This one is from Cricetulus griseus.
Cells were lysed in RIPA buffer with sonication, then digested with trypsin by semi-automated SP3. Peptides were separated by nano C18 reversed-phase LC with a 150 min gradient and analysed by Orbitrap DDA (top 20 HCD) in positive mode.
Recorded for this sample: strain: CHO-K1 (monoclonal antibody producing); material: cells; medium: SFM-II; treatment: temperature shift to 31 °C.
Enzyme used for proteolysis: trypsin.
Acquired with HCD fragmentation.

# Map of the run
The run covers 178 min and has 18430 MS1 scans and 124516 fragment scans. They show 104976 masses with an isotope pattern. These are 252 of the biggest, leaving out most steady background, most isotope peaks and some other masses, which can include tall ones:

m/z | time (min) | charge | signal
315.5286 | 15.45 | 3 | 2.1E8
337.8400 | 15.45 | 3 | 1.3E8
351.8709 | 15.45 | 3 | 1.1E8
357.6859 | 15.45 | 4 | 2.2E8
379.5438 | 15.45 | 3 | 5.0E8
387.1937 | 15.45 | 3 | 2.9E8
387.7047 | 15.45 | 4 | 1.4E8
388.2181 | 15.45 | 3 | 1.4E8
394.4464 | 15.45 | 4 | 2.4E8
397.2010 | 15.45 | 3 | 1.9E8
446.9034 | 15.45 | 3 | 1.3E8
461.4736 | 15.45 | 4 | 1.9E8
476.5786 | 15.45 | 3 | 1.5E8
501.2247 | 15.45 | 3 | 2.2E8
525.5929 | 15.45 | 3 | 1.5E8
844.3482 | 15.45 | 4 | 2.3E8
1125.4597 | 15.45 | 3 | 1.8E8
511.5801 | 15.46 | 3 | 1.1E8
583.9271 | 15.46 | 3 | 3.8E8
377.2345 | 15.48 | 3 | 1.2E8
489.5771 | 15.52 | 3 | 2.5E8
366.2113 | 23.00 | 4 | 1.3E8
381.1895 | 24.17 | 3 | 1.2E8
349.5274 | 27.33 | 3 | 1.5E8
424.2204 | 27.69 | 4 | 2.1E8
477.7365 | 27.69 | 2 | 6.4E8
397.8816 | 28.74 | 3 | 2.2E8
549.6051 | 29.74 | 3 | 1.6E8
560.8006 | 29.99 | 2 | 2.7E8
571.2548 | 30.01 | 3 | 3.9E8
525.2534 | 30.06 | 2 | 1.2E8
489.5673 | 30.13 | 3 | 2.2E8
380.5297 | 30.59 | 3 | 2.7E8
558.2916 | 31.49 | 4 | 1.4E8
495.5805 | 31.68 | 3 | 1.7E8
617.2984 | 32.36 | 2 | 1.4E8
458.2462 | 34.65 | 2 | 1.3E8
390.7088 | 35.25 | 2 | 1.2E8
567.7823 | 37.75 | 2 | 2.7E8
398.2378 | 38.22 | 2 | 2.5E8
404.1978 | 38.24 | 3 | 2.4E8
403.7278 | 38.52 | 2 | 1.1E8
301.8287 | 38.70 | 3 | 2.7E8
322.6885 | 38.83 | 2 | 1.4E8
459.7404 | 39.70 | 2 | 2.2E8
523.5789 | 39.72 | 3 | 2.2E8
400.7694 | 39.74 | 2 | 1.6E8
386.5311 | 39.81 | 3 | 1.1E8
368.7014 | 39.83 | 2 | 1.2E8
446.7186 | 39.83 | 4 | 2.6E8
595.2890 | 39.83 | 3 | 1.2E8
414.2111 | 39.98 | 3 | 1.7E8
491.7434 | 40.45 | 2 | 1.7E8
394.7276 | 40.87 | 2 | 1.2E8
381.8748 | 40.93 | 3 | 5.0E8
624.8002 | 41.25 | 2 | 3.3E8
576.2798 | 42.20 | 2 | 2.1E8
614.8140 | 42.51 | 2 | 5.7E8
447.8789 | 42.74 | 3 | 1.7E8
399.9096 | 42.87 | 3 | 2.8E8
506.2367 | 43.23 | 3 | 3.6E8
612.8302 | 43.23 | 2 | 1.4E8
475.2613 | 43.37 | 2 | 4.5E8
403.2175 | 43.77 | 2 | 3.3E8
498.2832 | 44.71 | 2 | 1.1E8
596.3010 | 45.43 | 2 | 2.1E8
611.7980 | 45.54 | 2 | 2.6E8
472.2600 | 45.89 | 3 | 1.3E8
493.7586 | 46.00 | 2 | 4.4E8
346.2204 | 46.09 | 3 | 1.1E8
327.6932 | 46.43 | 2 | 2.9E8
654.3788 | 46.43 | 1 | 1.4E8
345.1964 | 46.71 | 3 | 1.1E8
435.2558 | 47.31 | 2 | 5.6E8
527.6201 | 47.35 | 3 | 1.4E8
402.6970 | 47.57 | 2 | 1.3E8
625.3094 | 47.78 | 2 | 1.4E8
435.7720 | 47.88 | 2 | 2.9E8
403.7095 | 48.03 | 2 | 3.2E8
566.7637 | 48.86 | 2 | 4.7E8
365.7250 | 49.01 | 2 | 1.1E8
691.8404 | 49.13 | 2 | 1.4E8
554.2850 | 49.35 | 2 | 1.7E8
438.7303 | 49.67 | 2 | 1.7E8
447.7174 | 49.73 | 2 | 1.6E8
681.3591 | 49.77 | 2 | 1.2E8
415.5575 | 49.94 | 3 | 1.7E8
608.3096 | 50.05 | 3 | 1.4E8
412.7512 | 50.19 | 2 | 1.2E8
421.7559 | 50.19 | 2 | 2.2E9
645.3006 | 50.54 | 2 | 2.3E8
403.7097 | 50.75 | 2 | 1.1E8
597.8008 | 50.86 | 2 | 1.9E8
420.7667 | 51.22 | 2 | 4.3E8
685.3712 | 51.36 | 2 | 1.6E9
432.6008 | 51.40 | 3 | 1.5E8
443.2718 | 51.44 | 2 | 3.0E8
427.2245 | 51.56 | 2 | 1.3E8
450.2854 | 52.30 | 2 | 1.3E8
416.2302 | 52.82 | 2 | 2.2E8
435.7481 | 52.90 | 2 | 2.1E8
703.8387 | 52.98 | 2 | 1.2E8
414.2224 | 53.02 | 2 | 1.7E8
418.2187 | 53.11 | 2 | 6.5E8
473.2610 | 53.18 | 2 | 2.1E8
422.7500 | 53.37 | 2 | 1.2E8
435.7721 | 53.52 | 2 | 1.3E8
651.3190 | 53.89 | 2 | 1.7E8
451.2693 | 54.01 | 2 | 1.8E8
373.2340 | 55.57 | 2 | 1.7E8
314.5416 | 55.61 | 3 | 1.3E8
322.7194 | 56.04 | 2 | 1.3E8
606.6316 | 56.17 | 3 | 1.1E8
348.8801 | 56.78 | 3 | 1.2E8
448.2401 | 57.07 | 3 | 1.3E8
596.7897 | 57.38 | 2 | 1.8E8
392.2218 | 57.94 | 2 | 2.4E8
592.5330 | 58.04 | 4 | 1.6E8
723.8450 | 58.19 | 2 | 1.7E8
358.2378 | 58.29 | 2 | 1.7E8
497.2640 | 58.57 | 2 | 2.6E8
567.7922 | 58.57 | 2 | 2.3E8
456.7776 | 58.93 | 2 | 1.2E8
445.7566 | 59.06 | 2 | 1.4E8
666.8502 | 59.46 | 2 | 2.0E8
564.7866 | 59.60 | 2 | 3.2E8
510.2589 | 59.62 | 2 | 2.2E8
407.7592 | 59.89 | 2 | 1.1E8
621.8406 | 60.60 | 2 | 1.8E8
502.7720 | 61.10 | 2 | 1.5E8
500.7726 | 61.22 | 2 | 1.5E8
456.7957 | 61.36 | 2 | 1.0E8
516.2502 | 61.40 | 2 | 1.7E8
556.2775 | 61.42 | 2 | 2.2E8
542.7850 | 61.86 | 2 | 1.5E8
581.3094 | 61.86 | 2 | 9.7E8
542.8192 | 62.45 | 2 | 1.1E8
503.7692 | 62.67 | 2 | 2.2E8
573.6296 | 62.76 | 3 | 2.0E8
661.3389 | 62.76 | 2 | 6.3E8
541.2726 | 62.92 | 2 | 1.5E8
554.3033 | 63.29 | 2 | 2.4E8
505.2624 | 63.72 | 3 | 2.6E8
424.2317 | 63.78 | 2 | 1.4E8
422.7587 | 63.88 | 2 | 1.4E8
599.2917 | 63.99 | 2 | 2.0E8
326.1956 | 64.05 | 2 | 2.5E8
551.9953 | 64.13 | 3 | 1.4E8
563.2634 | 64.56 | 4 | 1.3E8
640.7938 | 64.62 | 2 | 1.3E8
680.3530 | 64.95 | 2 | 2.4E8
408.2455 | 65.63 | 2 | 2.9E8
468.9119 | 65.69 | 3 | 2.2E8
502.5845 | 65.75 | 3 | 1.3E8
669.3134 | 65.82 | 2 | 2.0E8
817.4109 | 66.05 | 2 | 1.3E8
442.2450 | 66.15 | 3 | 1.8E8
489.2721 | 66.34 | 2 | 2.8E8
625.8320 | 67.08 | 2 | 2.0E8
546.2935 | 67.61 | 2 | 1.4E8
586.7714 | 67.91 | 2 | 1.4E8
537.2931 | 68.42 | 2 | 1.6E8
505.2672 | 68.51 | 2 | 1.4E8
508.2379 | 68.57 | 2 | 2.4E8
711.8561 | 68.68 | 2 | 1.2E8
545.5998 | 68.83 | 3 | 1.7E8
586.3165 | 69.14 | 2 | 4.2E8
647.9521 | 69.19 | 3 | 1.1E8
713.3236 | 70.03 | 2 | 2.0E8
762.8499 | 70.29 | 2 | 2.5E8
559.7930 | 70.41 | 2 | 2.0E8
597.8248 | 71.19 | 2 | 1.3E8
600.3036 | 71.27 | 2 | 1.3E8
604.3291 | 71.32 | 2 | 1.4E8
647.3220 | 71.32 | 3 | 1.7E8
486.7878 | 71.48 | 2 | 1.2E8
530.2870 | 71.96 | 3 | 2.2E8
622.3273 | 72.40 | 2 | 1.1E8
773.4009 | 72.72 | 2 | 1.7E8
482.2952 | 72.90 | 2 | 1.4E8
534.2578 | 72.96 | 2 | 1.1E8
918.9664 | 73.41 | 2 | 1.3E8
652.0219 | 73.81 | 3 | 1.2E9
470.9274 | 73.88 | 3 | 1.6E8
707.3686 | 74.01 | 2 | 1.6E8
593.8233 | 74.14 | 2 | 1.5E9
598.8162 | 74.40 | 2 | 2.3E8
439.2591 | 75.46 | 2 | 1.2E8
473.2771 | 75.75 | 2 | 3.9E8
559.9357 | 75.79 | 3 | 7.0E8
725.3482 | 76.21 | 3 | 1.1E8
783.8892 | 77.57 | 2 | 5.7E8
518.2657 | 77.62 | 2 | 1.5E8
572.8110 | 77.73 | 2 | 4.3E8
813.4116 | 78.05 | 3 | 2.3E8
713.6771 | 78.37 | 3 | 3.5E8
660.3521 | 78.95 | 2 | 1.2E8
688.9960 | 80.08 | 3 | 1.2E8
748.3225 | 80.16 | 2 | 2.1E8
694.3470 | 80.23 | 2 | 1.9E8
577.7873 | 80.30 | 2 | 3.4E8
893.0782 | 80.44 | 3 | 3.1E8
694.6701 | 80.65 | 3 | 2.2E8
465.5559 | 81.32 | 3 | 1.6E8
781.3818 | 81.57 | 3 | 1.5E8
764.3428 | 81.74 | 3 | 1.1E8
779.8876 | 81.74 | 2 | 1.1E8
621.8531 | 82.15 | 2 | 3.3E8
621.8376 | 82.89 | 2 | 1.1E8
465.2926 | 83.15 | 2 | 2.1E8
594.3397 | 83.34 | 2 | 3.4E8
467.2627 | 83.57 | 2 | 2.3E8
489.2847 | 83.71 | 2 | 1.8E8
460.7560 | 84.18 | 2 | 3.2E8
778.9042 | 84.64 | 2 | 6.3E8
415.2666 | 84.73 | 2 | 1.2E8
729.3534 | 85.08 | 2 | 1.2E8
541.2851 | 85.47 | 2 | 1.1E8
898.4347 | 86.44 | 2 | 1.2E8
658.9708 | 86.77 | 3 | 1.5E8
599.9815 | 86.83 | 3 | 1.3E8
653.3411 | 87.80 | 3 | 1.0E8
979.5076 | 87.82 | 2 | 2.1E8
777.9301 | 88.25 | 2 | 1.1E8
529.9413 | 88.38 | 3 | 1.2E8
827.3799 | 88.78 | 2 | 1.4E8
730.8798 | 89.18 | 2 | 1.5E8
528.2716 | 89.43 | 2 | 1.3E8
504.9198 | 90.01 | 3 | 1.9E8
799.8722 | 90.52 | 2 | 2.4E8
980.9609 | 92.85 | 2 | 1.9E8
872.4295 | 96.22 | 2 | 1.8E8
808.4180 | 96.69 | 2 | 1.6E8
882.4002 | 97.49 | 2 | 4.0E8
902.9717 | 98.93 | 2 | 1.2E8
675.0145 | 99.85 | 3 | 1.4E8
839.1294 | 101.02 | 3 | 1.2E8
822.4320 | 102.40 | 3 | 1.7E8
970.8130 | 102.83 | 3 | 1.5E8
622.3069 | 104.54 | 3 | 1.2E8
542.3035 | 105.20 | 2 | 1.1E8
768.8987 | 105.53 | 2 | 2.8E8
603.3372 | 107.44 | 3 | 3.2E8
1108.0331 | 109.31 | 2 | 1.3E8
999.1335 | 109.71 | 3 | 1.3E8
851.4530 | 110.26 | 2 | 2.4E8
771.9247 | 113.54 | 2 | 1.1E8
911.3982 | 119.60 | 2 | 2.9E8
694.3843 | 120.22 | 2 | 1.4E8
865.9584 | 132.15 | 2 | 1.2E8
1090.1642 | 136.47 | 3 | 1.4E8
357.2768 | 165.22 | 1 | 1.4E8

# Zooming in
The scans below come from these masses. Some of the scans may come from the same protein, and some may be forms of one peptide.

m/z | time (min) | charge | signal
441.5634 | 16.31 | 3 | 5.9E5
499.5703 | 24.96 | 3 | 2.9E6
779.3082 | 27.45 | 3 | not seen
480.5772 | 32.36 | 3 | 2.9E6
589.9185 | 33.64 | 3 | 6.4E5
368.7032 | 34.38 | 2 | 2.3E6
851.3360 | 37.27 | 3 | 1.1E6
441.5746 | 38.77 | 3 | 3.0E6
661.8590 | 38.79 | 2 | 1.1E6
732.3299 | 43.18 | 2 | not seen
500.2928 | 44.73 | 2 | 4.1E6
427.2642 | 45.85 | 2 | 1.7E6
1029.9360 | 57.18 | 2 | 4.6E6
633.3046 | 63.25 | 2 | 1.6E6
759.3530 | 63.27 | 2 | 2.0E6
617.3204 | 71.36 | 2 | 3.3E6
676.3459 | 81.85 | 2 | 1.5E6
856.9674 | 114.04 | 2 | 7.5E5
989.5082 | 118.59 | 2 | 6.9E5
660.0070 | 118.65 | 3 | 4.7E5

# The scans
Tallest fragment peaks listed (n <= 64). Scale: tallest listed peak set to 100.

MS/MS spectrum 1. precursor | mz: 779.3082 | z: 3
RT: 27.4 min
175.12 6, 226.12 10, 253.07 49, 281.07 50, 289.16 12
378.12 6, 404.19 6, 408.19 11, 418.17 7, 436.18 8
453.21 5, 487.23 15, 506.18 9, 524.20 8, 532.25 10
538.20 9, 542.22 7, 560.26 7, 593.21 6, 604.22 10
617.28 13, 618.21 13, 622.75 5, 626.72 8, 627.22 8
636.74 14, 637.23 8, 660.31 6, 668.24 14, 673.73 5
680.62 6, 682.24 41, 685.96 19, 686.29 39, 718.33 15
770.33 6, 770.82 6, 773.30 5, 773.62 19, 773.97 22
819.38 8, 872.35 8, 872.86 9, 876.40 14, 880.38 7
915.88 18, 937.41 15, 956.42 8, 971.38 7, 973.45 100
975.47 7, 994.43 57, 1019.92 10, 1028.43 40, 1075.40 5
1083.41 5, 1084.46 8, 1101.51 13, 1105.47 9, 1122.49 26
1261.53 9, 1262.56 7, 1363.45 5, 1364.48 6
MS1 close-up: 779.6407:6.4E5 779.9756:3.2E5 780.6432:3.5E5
Peptide matches:
* C(+39.99)HPQSGQC(+57.02)HC(+57.02)QPGTTGPQC(+57.02)R 0.75
Protein: Laminin subunit alpha-5 (Lama5, G3HGW6), if the peptide is right
Annotated peaks:
mz,ion
175.12,y1
560.26,y4
617.28,y5
718.33,y6
819.38,y7
876.40,y8
973.45,y9
487.23,y9++
1101.51,y10
1261.53,y11
872.35,y15++
915.88,y16++
1028.43,y18++
685.96,y18+++
281.07,b2
378.12,b3
506.18,b4
593.21,b5
1075.40,b9
538.20,b9++
618.21,b10++
1363.45,b11
682.24,b11++
956.42,y9-NH3
622.75,y11-NH3++
770.82,y13-H2O++
971.38,y17-NH3++
1019.92,y18-NH3++
673.73,b11-NH3++
253.07,a2
773.30,parent-H2O+++
773.62,parent-NH3+++
226.12,int PQ
686.29,y18+++ 13C

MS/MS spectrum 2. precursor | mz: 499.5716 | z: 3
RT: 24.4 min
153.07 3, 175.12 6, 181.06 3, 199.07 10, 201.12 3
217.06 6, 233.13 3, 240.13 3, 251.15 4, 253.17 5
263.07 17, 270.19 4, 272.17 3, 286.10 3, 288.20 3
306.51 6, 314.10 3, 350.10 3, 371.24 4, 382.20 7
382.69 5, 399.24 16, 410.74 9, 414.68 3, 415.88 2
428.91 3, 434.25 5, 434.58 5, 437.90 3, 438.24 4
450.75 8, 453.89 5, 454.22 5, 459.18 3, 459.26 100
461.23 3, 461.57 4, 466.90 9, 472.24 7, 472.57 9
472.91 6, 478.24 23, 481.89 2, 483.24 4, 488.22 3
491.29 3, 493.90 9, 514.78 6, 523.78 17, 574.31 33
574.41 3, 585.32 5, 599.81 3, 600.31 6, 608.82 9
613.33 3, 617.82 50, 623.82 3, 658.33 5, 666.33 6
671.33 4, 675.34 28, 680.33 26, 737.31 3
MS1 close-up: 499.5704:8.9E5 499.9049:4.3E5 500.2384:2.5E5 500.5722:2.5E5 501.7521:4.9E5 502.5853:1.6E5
Peptide matches: no confident match

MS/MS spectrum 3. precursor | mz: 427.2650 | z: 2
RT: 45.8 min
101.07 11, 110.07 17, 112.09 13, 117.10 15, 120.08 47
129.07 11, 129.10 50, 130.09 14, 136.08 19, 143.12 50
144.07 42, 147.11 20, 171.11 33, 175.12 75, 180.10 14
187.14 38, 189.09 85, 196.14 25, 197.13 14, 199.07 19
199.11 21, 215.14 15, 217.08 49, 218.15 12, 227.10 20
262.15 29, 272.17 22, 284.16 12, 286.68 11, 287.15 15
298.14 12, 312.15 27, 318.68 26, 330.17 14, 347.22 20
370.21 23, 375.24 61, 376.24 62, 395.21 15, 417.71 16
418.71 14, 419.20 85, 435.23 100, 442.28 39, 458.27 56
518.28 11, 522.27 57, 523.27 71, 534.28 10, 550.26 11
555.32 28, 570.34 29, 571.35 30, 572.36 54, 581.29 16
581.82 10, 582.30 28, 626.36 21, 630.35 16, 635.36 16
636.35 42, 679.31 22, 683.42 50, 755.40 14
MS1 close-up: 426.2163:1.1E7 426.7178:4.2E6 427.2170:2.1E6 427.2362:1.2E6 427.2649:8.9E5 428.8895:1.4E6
Peptide matches:
* AVLQAVPR 0.98
Protein: Alpha-N-acetylglucosaminidase (Naglu, G3HLX3)
Annotated peaks:
mz,ion
175.12,y1
272.17,y2
442.28,y4
570.34,y5
683.42,y6
171.11,b2
143.12,a2
101.07,immonium Q
112.09,immonium R-NH3
Another precursor seems to contribute: DTLM(+15.99)ISR [z=2] - b2 217.08, y2 262.15, b3 330.17, y3 375.24, y4 522.27, y5 635.36

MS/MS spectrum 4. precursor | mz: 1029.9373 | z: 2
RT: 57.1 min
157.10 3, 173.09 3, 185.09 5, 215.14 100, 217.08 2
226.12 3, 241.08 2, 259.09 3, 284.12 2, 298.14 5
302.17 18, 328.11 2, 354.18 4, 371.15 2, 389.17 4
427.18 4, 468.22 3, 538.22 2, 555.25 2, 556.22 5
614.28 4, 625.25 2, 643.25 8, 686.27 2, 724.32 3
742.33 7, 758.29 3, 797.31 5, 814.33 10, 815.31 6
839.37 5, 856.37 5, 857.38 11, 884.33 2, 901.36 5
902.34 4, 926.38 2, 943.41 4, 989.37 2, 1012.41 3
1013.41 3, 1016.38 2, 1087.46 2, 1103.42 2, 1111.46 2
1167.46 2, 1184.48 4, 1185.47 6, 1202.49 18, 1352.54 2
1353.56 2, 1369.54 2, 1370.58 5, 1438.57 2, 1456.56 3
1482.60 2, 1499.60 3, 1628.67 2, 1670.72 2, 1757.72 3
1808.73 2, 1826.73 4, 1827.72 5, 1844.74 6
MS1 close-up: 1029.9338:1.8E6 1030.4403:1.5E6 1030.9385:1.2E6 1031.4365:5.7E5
Peptide matches:
* ATESPQQNSSGDPAEEESPV 0.99
Protein: Monocarboxylate transporter 1 (Slc16a1, G3IDS7)
Annotated peaks:
mz,ion
215.14,y2
302.17,y3
857.38,y8
1670.72,y16
173.09,b2
389.17,b4
614.28,b6
742.33,b7
856.37,b8
943.41,b9
1087.46,b11
1202.49,b12
1370.58,b14
1628.67,b16
1757.72,b17
1844.74,b18
284.12,b3-H2O
371.15,b4-H2O
724.32,b7-H2O
926.38,b9-NH3
1013.41,b10-NH3
1184.48,b12-H2O
1185.47,b12-NH3
1353.56,b14-NH3
1482.60,b15-NH3
1826.73,b18-H2O
1827.72,b18-NH3
157.10,int SP-CO
185.09,int SP
217.08,int ES
226.12,int PQ
241.08,int EE-H2O
259.09,int EE
298.14,int PAE
354.18,int PQQ
427.18,int PAEE
468.22,int PQQN
555.25,int PQQNS
556.22,int PAEEE
643.25,int PAEEES

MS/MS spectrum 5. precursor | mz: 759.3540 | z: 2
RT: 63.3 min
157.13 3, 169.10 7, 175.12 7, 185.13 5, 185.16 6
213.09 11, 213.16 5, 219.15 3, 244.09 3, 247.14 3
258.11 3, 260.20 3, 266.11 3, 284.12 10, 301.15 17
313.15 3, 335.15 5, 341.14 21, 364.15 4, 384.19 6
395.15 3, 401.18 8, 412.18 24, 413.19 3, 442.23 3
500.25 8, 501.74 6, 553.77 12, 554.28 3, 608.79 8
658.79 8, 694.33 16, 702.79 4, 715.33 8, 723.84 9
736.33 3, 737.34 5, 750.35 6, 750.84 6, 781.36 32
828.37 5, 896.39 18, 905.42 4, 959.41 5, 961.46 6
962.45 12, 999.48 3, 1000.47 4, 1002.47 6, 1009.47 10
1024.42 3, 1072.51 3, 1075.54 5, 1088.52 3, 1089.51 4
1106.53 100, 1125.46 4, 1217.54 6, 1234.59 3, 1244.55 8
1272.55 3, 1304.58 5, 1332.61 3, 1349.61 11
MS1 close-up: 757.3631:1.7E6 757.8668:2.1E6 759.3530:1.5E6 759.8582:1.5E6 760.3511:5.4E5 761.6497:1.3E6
Peptide matches:
* APDQPLDSPYVC(+57.02)R 0.99
Protein: Laminin subunit alpha-5 (Lama5, G3HGW6)
Annotated peaks:
mz,ion
175.12,y1
335.15,y2
694.33,y5
781.36,y6
896.39,y7
1009.47,y8
1106.53,y9
553.77,y9++
1234.59,y10
1349.61,y11
723.84,y12++
169.10,b2
284.12,b3
412.18,b4
737.34,b7
1088.52,y9-H2O
1089.51,y9-NH3
608.79,y10-H2O++
715.33,y12-NH3++
266.11,b3-H2O
395.15,b4-NH3
384.19,a4
750.35,parent-H2O++
750.84,parent-NH3++
213.09,int PD
244.09,int DQ
341.14,int PDQ

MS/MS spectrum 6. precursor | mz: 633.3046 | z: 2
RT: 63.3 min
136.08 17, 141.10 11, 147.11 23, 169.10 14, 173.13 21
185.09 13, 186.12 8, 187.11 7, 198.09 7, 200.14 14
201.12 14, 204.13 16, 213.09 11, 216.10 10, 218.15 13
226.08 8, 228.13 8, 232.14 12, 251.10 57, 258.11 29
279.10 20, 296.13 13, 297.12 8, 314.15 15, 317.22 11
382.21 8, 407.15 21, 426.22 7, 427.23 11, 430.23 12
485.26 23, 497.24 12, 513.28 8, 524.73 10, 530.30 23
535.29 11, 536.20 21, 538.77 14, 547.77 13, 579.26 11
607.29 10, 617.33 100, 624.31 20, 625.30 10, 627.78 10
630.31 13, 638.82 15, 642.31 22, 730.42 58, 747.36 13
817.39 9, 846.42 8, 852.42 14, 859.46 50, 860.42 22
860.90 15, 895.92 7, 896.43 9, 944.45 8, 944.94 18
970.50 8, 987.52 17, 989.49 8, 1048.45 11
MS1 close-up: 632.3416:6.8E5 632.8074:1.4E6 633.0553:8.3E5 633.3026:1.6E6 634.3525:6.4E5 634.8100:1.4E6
Peptide matches:
* DYQEISGQLGR 0.99
Protein: Protein PML (I79_008968, G3HEI4)
Annotated peaks:
mz,ion
232.14,y2
530.30,y5
617.33,y6
730.42,y7
859.46,y8
430.23,y8++
987.52,y9
279.10,b2
407.15,b3
536.20,b4
513.28,y5-NH3
970.50,y9-NH3
485.26,y9-H2O++
251.10,a2
624.31,parent-H2O++
173.13,int IS-CO
201.12,int IS
258.11,int QE
136.08,immonium Y

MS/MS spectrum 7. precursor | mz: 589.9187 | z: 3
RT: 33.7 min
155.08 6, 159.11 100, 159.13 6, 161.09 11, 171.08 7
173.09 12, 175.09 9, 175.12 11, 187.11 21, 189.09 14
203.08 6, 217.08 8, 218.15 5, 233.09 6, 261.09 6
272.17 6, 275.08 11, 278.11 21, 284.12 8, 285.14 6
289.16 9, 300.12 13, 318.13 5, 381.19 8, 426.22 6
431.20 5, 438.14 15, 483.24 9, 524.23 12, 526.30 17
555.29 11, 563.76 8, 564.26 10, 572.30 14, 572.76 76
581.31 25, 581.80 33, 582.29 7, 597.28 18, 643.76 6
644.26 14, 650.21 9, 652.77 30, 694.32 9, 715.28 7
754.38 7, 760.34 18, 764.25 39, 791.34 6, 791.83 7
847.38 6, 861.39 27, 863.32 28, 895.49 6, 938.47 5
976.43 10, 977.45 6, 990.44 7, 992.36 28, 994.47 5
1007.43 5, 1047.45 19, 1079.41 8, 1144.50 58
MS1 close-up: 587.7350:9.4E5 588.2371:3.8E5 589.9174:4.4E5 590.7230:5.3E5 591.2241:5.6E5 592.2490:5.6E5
Peptide matches:
* SVYNC(+57.02)PGETYNGHNR 0.99
Protein: Alpha-N-acetylglucosaminidase (Naglu, G3HLX3)
Annotated peaks:
mz,ion
175.12,y1
289.16,y2
426.22,y3
483.24,y4
597.28,y5
760.34,y6
861.39,y7
431.20,y7++
990.44,y8
1047.45,y9
524.23,y9++
1144.50,y10
572.76,y10++
652.77,y11++
791.34,y13++
187.11,b2
563.76,y10-H2O++
564.26,y10-NH3++
643.76,y11-H2O++
644.26,y11-NH3++
159.11,a2
155.08,int PG
275.08,int NC(+57.02)
278.11,int YN
284.12,int PGE
438.14,int YNC(+57.02)

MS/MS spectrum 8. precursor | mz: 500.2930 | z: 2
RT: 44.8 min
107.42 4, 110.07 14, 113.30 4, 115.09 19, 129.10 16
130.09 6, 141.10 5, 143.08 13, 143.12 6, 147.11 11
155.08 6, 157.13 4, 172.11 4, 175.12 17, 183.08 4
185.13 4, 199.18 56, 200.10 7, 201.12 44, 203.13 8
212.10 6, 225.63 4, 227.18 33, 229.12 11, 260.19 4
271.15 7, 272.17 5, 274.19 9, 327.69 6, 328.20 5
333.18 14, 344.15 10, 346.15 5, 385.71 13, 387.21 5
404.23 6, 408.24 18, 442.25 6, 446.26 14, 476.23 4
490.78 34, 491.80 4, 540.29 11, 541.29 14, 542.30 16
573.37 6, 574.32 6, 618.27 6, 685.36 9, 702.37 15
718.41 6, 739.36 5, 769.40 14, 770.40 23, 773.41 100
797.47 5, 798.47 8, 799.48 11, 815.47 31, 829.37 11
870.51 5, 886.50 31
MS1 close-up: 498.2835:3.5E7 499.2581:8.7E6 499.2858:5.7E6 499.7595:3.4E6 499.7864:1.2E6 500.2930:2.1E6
Peptide matches:
* ILAQQLGEK 0.99
Protein: Carbonyl reductase (NADPH) (CHO-CR, Q9JJN7)
Annotated peaks:
mz,ion
147.11,y1
333.18,y3
446.26,y4
574.32,y5
702.37,y6
773.41,y7
387.21,y7++
886.50,y8
227.18,b2
129.10,y1-H2O
130.09,y1-NH3
685.36,y6-NH3
199.18,a2

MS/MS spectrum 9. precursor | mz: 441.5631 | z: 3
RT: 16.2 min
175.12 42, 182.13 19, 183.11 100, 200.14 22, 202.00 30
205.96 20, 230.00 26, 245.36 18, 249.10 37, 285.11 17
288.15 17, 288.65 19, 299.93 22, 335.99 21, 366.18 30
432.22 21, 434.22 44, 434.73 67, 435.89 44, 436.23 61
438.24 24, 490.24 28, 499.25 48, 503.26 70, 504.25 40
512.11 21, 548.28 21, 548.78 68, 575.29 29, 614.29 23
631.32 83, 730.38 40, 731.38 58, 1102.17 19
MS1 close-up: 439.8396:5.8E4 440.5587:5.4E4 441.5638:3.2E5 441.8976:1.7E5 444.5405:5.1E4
Peptide matches:
* QVVEHVQAQER 0.99
Protein: Protein PML (I79_008968, G3HEI4)
Annotated peaks:
mz,ion
175.12,y1
432.22,y3
503.26,y4
631.32,y5
730.38,y6
434.22,y7++
548.28,y9++
614.29,y5-NH3
438.24,b4-H2O
575.29,b5-H2O
288.15,b5-H2O++
200.14,a2
435.89,parent-NH3+++
366.18,int VEH
436.23,int HVQA

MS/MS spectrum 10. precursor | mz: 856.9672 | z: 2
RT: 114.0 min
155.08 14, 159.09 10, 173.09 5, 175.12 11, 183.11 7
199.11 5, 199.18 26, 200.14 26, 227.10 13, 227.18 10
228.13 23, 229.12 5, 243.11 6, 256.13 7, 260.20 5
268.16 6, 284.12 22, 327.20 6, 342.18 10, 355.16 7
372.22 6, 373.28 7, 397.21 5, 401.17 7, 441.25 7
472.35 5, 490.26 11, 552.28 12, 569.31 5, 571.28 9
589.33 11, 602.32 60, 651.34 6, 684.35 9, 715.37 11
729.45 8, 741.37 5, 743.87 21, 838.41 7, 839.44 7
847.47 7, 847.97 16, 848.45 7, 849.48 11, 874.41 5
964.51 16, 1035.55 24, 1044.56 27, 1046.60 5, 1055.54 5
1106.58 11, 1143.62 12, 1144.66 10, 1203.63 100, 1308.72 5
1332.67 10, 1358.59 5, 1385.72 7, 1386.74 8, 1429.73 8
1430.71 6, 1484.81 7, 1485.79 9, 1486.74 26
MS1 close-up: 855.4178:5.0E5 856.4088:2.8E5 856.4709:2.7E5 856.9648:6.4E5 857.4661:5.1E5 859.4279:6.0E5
Peptide matches:
* LLGPEPAADFLVSVER 0.90
Protein: Alpha-N-acetylglucosaminidase (Naglu, G3HLX3)
Annotated peaks:
mz,ion
175.12,y1
490.26,y4
589.33,y5
849.48,y7
964.51,y8
1035.55,y9
1106.58,y10
1203.63,y11
602.32,y11++
1332.67,y12
1429.73,y13
715.37,y13++
1486.74,y14
743.87,y14++
227.18,b2
199.18,a2
848.45,parent-NH3++
155.08,int GP
199.11,int PE-CO
227.10,int PE
229.12,int VE
268.16,int LGP
284.12,int GPE
355.16,int PAAD
397.21,int LGPE

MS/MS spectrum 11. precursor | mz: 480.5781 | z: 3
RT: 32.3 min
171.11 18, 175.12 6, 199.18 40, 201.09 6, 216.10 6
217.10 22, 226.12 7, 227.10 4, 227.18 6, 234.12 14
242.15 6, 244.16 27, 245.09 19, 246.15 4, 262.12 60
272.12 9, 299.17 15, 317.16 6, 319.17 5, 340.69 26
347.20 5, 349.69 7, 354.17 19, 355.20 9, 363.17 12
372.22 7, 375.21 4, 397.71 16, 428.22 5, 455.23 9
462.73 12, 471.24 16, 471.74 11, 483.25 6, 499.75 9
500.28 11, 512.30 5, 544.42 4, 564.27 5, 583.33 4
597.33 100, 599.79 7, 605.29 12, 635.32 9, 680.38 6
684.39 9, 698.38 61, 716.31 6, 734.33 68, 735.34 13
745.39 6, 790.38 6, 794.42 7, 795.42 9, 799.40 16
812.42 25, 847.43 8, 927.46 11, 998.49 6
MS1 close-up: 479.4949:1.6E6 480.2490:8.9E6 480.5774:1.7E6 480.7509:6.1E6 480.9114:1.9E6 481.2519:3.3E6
Peptide matches:
* AVAAEAQDTATHVR 0.90
Protein: Laminin subunit alpha-5 (Lama5, G3HGW6)
Annotated peaks:
mz,ion
175.12,y1
512.30,y4
583.33,y5
684.39,y6
799.40,y7
927.46,y8
998.49,y9
499.75,y9++
564.27,y10++
599.79,y11++
635.32,y12++
171.11,b2
242.15,b3
455.23,y8-H2O++
Another precursor seems to contribute: FNTPQQPK [z=2] - y2 244.16, b2 262.12, b3 363.17, y3 372.22, y4 500.28, y5 597.33, y6 698.38, y7 812.42

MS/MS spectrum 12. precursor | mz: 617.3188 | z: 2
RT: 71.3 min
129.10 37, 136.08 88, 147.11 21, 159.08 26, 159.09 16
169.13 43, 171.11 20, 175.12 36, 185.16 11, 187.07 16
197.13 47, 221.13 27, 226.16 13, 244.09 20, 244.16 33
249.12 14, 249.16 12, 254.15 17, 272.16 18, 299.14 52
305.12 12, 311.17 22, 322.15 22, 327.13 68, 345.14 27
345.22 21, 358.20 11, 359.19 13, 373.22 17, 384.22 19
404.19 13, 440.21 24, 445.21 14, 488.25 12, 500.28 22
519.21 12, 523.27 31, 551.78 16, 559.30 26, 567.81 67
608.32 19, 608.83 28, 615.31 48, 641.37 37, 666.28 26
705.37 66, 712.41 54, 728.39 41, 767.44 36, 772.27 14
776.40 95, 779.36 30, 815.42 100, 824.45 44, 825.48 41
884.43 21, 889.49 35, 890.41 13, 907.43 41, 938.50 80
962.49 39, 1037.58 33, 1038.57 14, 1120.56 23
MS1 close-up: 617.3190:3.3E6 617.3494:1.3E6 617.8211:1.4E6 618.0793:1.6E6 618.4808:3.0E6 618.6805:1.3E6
Peptide matches:
* LGTFSLDAANPK 0.90
Protein: Laminin subunit alpha-5 (Lama5, G3HGW6)
Annotated peaks:
mz,ion
147.11,y1
244.16,y2
358.20,y3
500.28,y5
615.31,y6
728.39,y7
815.42,y8
962.49,y9
1120.56,y11
171.11,b2
272.16,b3
129.10,y1-H2O
226.16,y2-H2O
523.27,y10-H2O++
551.78,y11-H2O++
254.15,b3-H2O
488.25,b5-H2O
608.32,parent-H2O++

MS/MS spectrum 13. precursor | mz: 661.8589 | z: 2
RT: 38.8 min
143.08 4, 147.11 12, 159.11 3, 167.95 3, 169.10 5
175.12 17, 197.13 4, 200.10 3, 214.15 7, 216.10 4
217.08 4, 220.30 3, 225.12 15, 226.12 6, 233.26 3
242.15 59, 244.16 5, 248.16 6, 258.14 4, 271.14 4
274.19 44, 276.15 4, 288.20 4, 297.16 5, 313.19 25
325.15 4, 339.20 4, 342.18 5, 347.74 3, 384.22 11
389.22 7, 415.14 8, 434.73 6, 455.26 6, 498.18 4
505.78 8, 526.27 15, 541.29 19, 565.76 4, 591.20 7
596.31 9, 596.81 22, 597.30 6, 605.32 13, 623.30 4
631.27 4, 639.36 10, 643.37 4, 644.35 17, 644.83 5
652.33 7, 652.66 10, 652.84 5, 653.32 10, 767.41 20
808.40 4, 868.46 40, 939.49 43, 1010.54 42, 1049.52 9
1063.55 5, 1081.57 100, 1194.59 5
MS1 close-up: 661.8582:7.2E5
Peptide matches:
* LQAAATQLHDVR 0.99
Protein: Laminin subunit alpha-5 (Lama5, G3HGW6)
Annotated peaks:
mz,ion
175.12,y1
274.19,y2
389.22,y3
526.27,y4
639.36,y5
767.41,y6
868.46,y7
434.73,y7++
939.49,y8
1010.54,y9
1081.57,y10
541.29,y10++
605.32,y11++
242.15,b2
313.19,b3
384.22,b4
455.26,b5
1063.55,y10-H2O
596.31,y11-H2O++
596.81,y11-NH3++
225.12,b2-NH3
214.15,a2
143.08,int AA
200.10,int QA
271.14,int QAA

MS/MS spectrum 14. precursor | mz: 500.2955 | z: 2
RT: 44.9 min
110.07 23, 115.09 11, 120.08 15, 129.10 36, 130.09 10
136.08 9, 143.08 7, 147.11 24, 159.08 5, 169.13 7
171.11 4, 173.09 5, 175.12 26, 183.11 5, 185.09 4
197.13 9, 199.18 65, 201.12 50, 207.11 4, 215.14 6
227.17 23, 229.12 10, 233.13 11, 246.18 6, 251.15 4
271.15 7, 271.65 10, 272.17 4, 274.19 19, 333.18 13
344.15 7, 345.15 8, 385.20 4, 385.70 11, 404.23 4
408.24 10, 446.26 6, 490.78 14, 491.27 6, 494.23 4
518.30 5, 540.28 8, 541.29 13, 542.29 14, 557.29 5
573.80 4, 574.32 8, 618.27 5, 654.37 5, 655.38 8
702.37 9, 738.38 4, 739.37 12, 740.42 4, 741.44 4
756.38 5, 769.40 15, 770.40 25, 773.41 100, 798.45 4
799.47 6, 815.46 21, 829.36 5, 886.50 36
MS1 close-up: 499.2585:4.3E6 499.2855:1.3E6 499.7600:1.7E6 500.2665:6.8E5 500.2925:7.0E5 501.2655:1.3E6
Same precursor as scan 8 and at about the same time. Shared peaks include that scan's b2, y1, y3, y4, y5, y6, y7 and y8.
Peptide matches:
* ILAQQLGEK 0.99
Protein: Carbonyl reductase (NADPH) (CHO-CR, Q9JJN7)
Annotated peaks:
mz,ion
147.11,y1
333.18,y3
446.26,y4
574.32,y5
702.37,y6
773.41,y7
886.50,y8
227.17,b2
129.10,y1-H2O
130.09,y1-NH3
557.29,y5-NH3
199.18,a2

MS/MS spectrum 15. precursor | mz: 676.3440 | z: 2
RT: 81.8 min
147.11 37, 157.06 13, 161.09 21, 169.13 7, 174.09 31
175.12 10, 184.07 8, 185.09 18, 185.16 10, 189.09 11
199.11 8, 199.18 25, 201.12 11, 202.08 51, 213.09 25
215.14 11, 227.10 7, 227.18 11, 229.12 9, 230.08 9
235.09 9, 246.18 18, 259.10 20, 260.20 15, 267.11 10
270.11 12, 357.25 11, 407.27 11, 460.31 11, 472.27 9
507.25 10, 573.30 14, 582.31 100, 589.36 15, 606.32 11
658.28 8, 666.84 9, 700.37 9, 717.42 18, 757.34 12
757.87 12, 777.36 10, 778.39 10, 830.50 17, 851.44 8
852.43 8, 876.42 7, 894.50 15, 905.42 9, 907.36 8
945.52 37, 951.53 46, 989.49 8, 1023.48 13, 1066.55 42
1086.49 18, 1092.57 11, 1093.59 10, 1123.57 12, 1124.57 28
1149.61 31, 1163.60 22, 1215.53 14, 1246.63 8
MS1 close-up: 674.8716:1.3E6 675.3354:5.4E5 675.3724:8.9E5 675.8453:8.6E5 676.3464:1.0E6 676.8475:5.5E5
Peptide matches:
* TSPDGPYQVFLK 0.99
Protein: Laminin subunit alpha-5 (Lama5, G3HGW6)
Annotated peaks:
mz,ion
147.11,y1
260.20,y2
407.27,y3
894.50,y7
951.53,y8
1066.55,y9
1163.60,y10
582.31,y10++
189.09,b2
573.30,y10-H2O++
161.09,a2
270.11,int PDG
658.28,int PDGPYQ

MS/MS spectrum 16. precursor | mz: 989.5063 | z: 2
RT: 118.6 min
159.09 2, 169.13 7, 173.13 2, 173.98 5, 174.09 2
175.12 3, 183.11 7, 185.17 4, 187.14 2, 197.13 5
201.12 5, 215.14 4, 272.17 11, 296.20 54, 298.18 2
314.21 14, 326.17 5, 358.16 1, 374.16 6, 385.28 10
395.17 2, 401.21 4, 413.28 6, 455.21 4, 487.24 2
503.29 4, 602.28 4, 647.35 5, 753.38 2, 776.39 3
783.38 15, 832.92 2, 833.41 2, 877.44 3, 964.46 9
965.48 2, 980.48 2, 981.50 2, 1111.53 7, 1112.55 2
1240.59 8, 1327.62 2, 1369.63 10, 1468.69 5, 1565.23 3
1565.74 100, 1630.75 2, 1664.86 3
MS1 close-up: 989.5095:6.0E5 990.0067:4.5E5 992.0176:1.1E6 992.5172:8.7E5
Peptide matches:
* VTLVPVEEFSTEFVEPR 0.99
Protein: Laminin subunit alpha-5 (Lama5, G3HGW6)
Annotated peaks:
mz,ion
175.12,y1
272.17,y2
401.21,y3
647.35,y5
776.39,y6
877.44,y7
964.46,y8
1111.53,y9
1240.59,y10
1369.63,y11
1468.69,y12
1565.74,y13
783.38,y13++
832.92,y14++
201.12,b2
314.21,b3
413.28,b4
183.11,b2-H2O
296.20,b3-H2O
173.13,a2
385.28,a4
169.13,int VP-CO
187.14,int TL-CO
197.13,int VP
215.14,int TL
326.17,int PVE
455.21,int PVEE
602.28,int PVEEF

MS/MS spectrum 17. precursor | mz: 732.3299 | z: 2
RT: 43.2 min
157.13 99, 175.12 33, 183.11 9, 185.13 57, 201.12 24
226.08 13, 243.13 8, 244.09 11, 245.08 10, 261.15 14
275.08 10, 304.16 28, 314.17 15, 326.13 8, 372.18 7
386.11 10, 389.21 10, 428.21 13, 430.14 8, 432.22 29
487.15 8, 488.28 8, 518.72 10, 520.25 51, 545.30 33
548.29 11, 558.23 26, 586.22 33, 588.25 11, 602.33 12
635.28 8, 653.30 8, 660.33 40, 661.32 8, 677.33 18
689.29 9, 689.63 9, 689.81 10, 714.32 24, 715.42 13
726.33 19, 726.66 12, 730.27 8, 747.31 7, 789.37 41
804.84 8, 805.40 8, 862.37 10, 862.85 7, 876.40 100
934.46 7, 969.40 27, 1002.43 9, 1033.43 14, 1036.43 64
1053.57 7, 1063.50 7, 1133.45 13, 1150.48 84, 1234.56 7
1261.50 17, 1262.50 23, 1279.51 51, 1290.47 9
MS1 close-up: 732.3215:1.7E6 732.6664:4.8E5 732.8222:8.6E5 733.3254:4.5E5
Peptide matches:
* ALENC(+57.02)SEDLQER 0.90
Protein: Carbonyl reductase (NADPH) (CHO-CR, Q9JJN7)
Annotated peaks:
mz,ion
175.12,y1
304.16,y2
432.22,y3
545.30,y4
660.33,y5
789.37,y6
876.40,y7
1036.43,y8
518.72,y8++
1150.48,y9
1279.51,y10
185.13,b2
314.17,b3
428.21,b4
588.25,b5
1133.45,y9-NH3
1262.50,y10-NH3
157.13,a2
226.08,int EN-H2O
243.13,int LE
244.09,int EN
245.08,int ED
275.08,int NC(+57.02)

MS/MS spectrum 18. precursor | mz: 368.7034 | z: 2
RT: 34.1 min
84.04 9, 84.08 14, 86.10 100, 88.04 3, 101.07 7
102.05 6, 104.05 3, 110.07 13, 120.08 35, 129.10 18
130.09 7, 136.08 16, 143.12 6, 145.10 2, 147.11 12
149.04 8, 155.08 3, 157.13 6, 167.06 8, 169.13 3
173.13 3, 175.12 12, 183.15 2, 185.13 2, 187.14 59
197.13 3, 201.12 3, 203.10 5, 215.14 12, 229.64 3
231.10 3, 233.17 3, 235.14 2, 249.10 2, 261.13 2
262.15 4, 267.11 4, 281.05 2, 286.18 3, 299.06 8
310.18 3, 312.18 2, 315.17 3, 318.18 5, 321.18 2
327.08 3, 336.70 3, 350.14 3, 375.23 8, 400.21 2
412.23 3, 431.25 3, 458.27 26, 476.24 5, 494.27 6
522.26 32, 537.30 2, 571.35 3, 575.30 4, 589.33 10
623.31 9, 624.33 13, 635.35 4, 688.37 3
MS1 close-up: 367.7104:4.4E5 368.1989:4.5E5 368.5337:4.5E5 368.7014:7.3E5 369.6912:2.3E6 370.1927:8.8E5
Peptide matches:
* LFGTGGGK 0.95
Protein: Charged multivesicular body protein 4B (Chmp4b, A0A3L7HDT3)
Annotated peaks:
mz,ion
147.11,y1
623.31,y7
318.18,b3
476.24,b5
129.10,y1-H2O
130.09,y1-NH3
233.17,a2
84.08,immonium K-NH3
86.10,immonium L/I
120.08,immonium F

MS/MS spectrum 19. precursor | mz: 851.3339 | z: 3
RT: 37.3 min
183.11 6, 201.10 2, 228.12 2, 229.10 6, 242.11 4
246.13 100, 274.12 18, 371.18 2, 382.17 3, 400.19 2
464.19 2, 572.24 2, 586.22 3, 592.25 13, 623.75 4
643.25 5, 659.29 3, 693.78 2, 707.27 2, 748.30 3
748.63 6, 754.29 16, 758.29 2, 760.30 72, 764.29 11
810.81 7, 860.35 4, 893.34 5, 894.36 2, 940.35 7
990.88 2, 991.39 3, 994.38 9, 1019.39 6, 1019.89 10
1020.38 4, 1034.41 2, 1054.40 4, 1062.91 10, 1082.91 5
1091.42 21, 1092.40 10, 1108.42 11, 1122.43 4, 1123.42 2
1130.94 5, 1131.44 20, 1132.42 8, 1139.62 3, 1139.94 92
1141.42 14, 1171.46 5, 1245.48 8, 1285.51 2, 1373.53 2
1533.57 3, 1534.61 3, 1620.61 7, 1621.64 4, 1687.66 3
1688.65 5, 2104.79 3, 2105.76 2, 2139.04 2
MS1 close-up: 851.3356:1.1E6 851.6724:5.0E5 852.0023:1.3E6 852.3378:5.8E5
Peptide matches:
* C(+57.02)LPGSGTC(+57.02)VSC(+57.02)QHNTEGDQC(+57.02)ER 0.99
Protein: Laminin subunit alpha-5 (Lama5, G3HGW6)
Annotated peaks:
mz,ion
464.19,y3
592.25,y4
707.27,y5
764.29,y6
893.34,y7
994.38,y8
1108.42,y9
1245.48,y10
1373.53,y11
1533.57,y12
1620.61,y13
810.81,y13++
860.35,y14++
940.35,y15++
990.88,y16++
1019.39,y17++
1062.91,y18++
1091.42,y19++
1139.94,y20++
760.30,y20+++
274.12,b2
371.18,b3
758.29,y12-H2O++
1054.40,y18-NH3++
1082.91,y19-NH3++
1130.94,y20-H2O++
1131.44,y20-NH3++
246.13,a2
242.11,int PGS
991.39,y16++ 13C
1019.89,y17++ 13C

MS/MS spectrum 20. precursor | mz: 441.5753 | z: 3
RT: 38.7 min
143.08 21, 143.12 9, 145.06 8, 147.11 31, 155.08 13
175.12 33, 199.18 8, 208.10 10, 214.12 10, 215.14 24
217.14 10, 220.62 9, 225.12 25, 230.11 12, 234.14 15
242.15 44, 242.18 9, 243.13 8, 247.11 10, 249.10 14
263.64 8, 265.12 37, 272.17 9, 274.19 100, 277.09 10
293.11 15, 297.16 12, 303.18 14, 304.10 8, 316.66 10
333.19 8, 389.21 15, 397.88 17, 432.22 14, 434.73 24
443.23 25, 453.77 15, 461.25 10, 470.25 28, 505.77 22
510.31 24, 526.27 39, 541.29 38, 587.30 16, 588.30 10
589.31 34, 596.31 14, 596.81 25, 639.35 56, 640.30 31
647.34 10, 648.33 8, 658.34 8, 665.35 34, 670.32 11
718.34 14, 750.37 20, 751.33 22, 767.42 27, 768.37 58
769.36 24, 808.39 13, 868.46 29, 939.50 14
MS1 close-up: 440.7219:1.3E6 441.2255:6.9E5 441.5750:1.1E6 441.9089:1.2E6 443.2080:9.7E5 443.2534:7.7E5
Same neutral mass as scan 13, in a different charge state and at about the same time. Shared peaks include scan 13's y3, y4, y5, y6, y7, y7++, y8 and y10++.
Peptide matches:
* LQAAATQLHDVR 0.99
Protein: Laminin subunit alpha-5 (Lama5, G3HGW6)
Annotated peaks:
mz,ion
175.12,y1
274.19,y2
389.21,y3
526.27,y4
263.64,y4++
639.35,y5
767.42,y6
868.46,y7
434.73,y7++
939.50,y8
470.25,y8++
505.77,y9++
541.29,y10++
242.15,b2
461.25,y8-H2O++
596.31,y11-H2O++
596.81,y11-NH3++
225.12,b2-NH3
143.08,int AA
214.12,int AAA
230.11,int TQ

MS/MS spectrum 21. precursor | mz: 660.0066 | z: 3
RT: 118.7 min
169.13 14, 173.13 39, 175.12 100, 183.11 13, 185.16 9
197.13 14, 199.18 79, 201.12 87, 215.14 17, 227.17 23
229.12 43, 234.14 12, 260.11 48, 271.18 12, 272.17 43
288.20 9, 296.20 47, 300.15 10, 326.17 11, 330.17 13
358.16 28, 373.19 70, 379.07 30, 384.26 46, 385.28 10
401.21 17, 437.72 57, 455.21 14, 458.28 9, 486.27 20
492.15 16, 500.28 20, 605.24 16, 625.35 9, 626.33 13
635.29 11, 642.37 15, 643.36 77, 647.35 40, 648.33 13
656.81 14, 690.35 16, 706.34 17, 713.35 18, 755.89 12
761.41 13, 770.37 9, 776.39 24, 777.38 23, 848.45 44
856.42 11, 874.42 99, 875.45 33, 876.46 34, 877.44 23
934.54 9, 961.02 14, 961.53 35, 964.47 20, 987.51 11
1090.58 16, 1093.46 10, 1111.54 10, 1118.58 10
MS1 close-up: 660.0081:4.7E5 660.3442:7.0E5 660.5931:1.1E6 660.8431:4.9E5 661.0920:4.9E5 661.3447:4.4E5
The same neutral mass as scan 16, in a different charge state and at about the same time. Recurring here: that scan's y1, y2, y3, y5, y6, y7, y8 and y9.
Peptide matches:
* VTLVPVEEFSTEFVEPR 0.99
Protein: Laminin subunit alpha-5 (Lama5, G3HGW6)
Annotated peaks:
mz,ion
175.12,y1
272.17,y2
401.21,y3
500.28,y4
647.35,y5
776.39,y6
877.44,y7
964.47,y8
1111.54,y9
201.12,b2
183.11,b2-H2O
296.20,b3-H2O
173.13,a2
326.17,int PVE
358.16,int VEE
455.21,int PVEE

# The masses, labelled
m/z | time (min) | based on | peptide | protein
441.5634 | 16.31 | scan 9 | QVVEHVQAQER | Protein PML (G3HEI4)
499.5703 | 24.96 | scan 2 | unknown | -
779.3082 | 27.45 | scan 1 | C(+39.99)HPQSGQC(+57.02)HC(+57.02)QPGTTGPQC(+57.02)R (uncertain) | Lama5, if the peptide is right
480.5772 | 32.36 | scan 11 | AVAAEAQDTATHVR | Lama5
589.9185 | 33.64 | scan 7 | SVYNC(+57.02)PGETYNGHNR | Naglu
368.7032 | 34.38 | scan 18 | LFGTGGGK | Chmp4b
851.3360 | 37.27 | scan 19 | C(+57.02)LPGSGTC(+57.02)VSC(+57.02)QHNTEGDQC(+57.02)ER | Lama5
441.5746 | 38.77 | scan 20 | LQAAATQLHDVR | Lama5
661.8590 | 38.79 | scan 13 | LQAAATQLHDVR | Lama5
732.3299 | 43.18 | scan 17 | ALENC(+57.02)SEDLQER | CHO-CR
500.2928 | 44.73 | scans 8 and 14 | ILAQQLGEK | CHO-CR
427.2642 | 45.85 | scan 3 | AVLQAVPR | Naglu
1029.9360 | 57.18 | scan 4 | ATESPQQNSSGDPAEEESPV | Slc16a1
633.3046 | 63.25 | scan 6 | DYQEISGQLGR | Protein PML (G3HEI4)
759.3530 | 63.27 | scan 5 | APDQPLDSPYVC(+57.02)R | Lama5
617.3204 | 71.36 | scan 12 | LGTFSLDAANPK | Lama5
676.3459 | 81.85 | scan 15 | TSPDGPYQVFLK | Lama5
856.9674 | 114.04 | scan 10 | LLGPEPAADFLVSVER | Naglu
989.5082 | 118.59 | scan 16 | VTLVPVEEFSTEFVEPR | Lama5
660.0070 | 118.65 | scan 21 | VTLVPVEEFSTEFVEPR | Lama5

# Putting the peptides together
- Scans 3, 7 and 10: 3 peptides of Alpha-N-acetylglucosaminidase (Naglu, G3HLX3). These scans cover residues 37-52, 367-374 and 499-513 of its 740 residues.
- Scans 5, 11, 12, 13, 15, 16, 19, 20 and 21: 7 peptides of Laminin subunit alpha-5 (Lama5, G3HGW6). These scans cover residues 422-434, 1192-1208, 1617-1628, 1874-1895, 2592-2603, 2636-2649 and 3170-3181 of its 3735 residues. Scan 1 may belong here too.
- Scans 6 and 9: 2 peptides of Protein PML (I79_008968, G3HEI4). These scans cover residues 236-246 and 259-269 of its 540 residues.
- Scans 8, 14 and 17: 2 peptides of Carbonyl reductase (NADPH) (CHO-CR, Q9JJN7). These scans cover residues 146-157 and 207-215 of its 277 residues.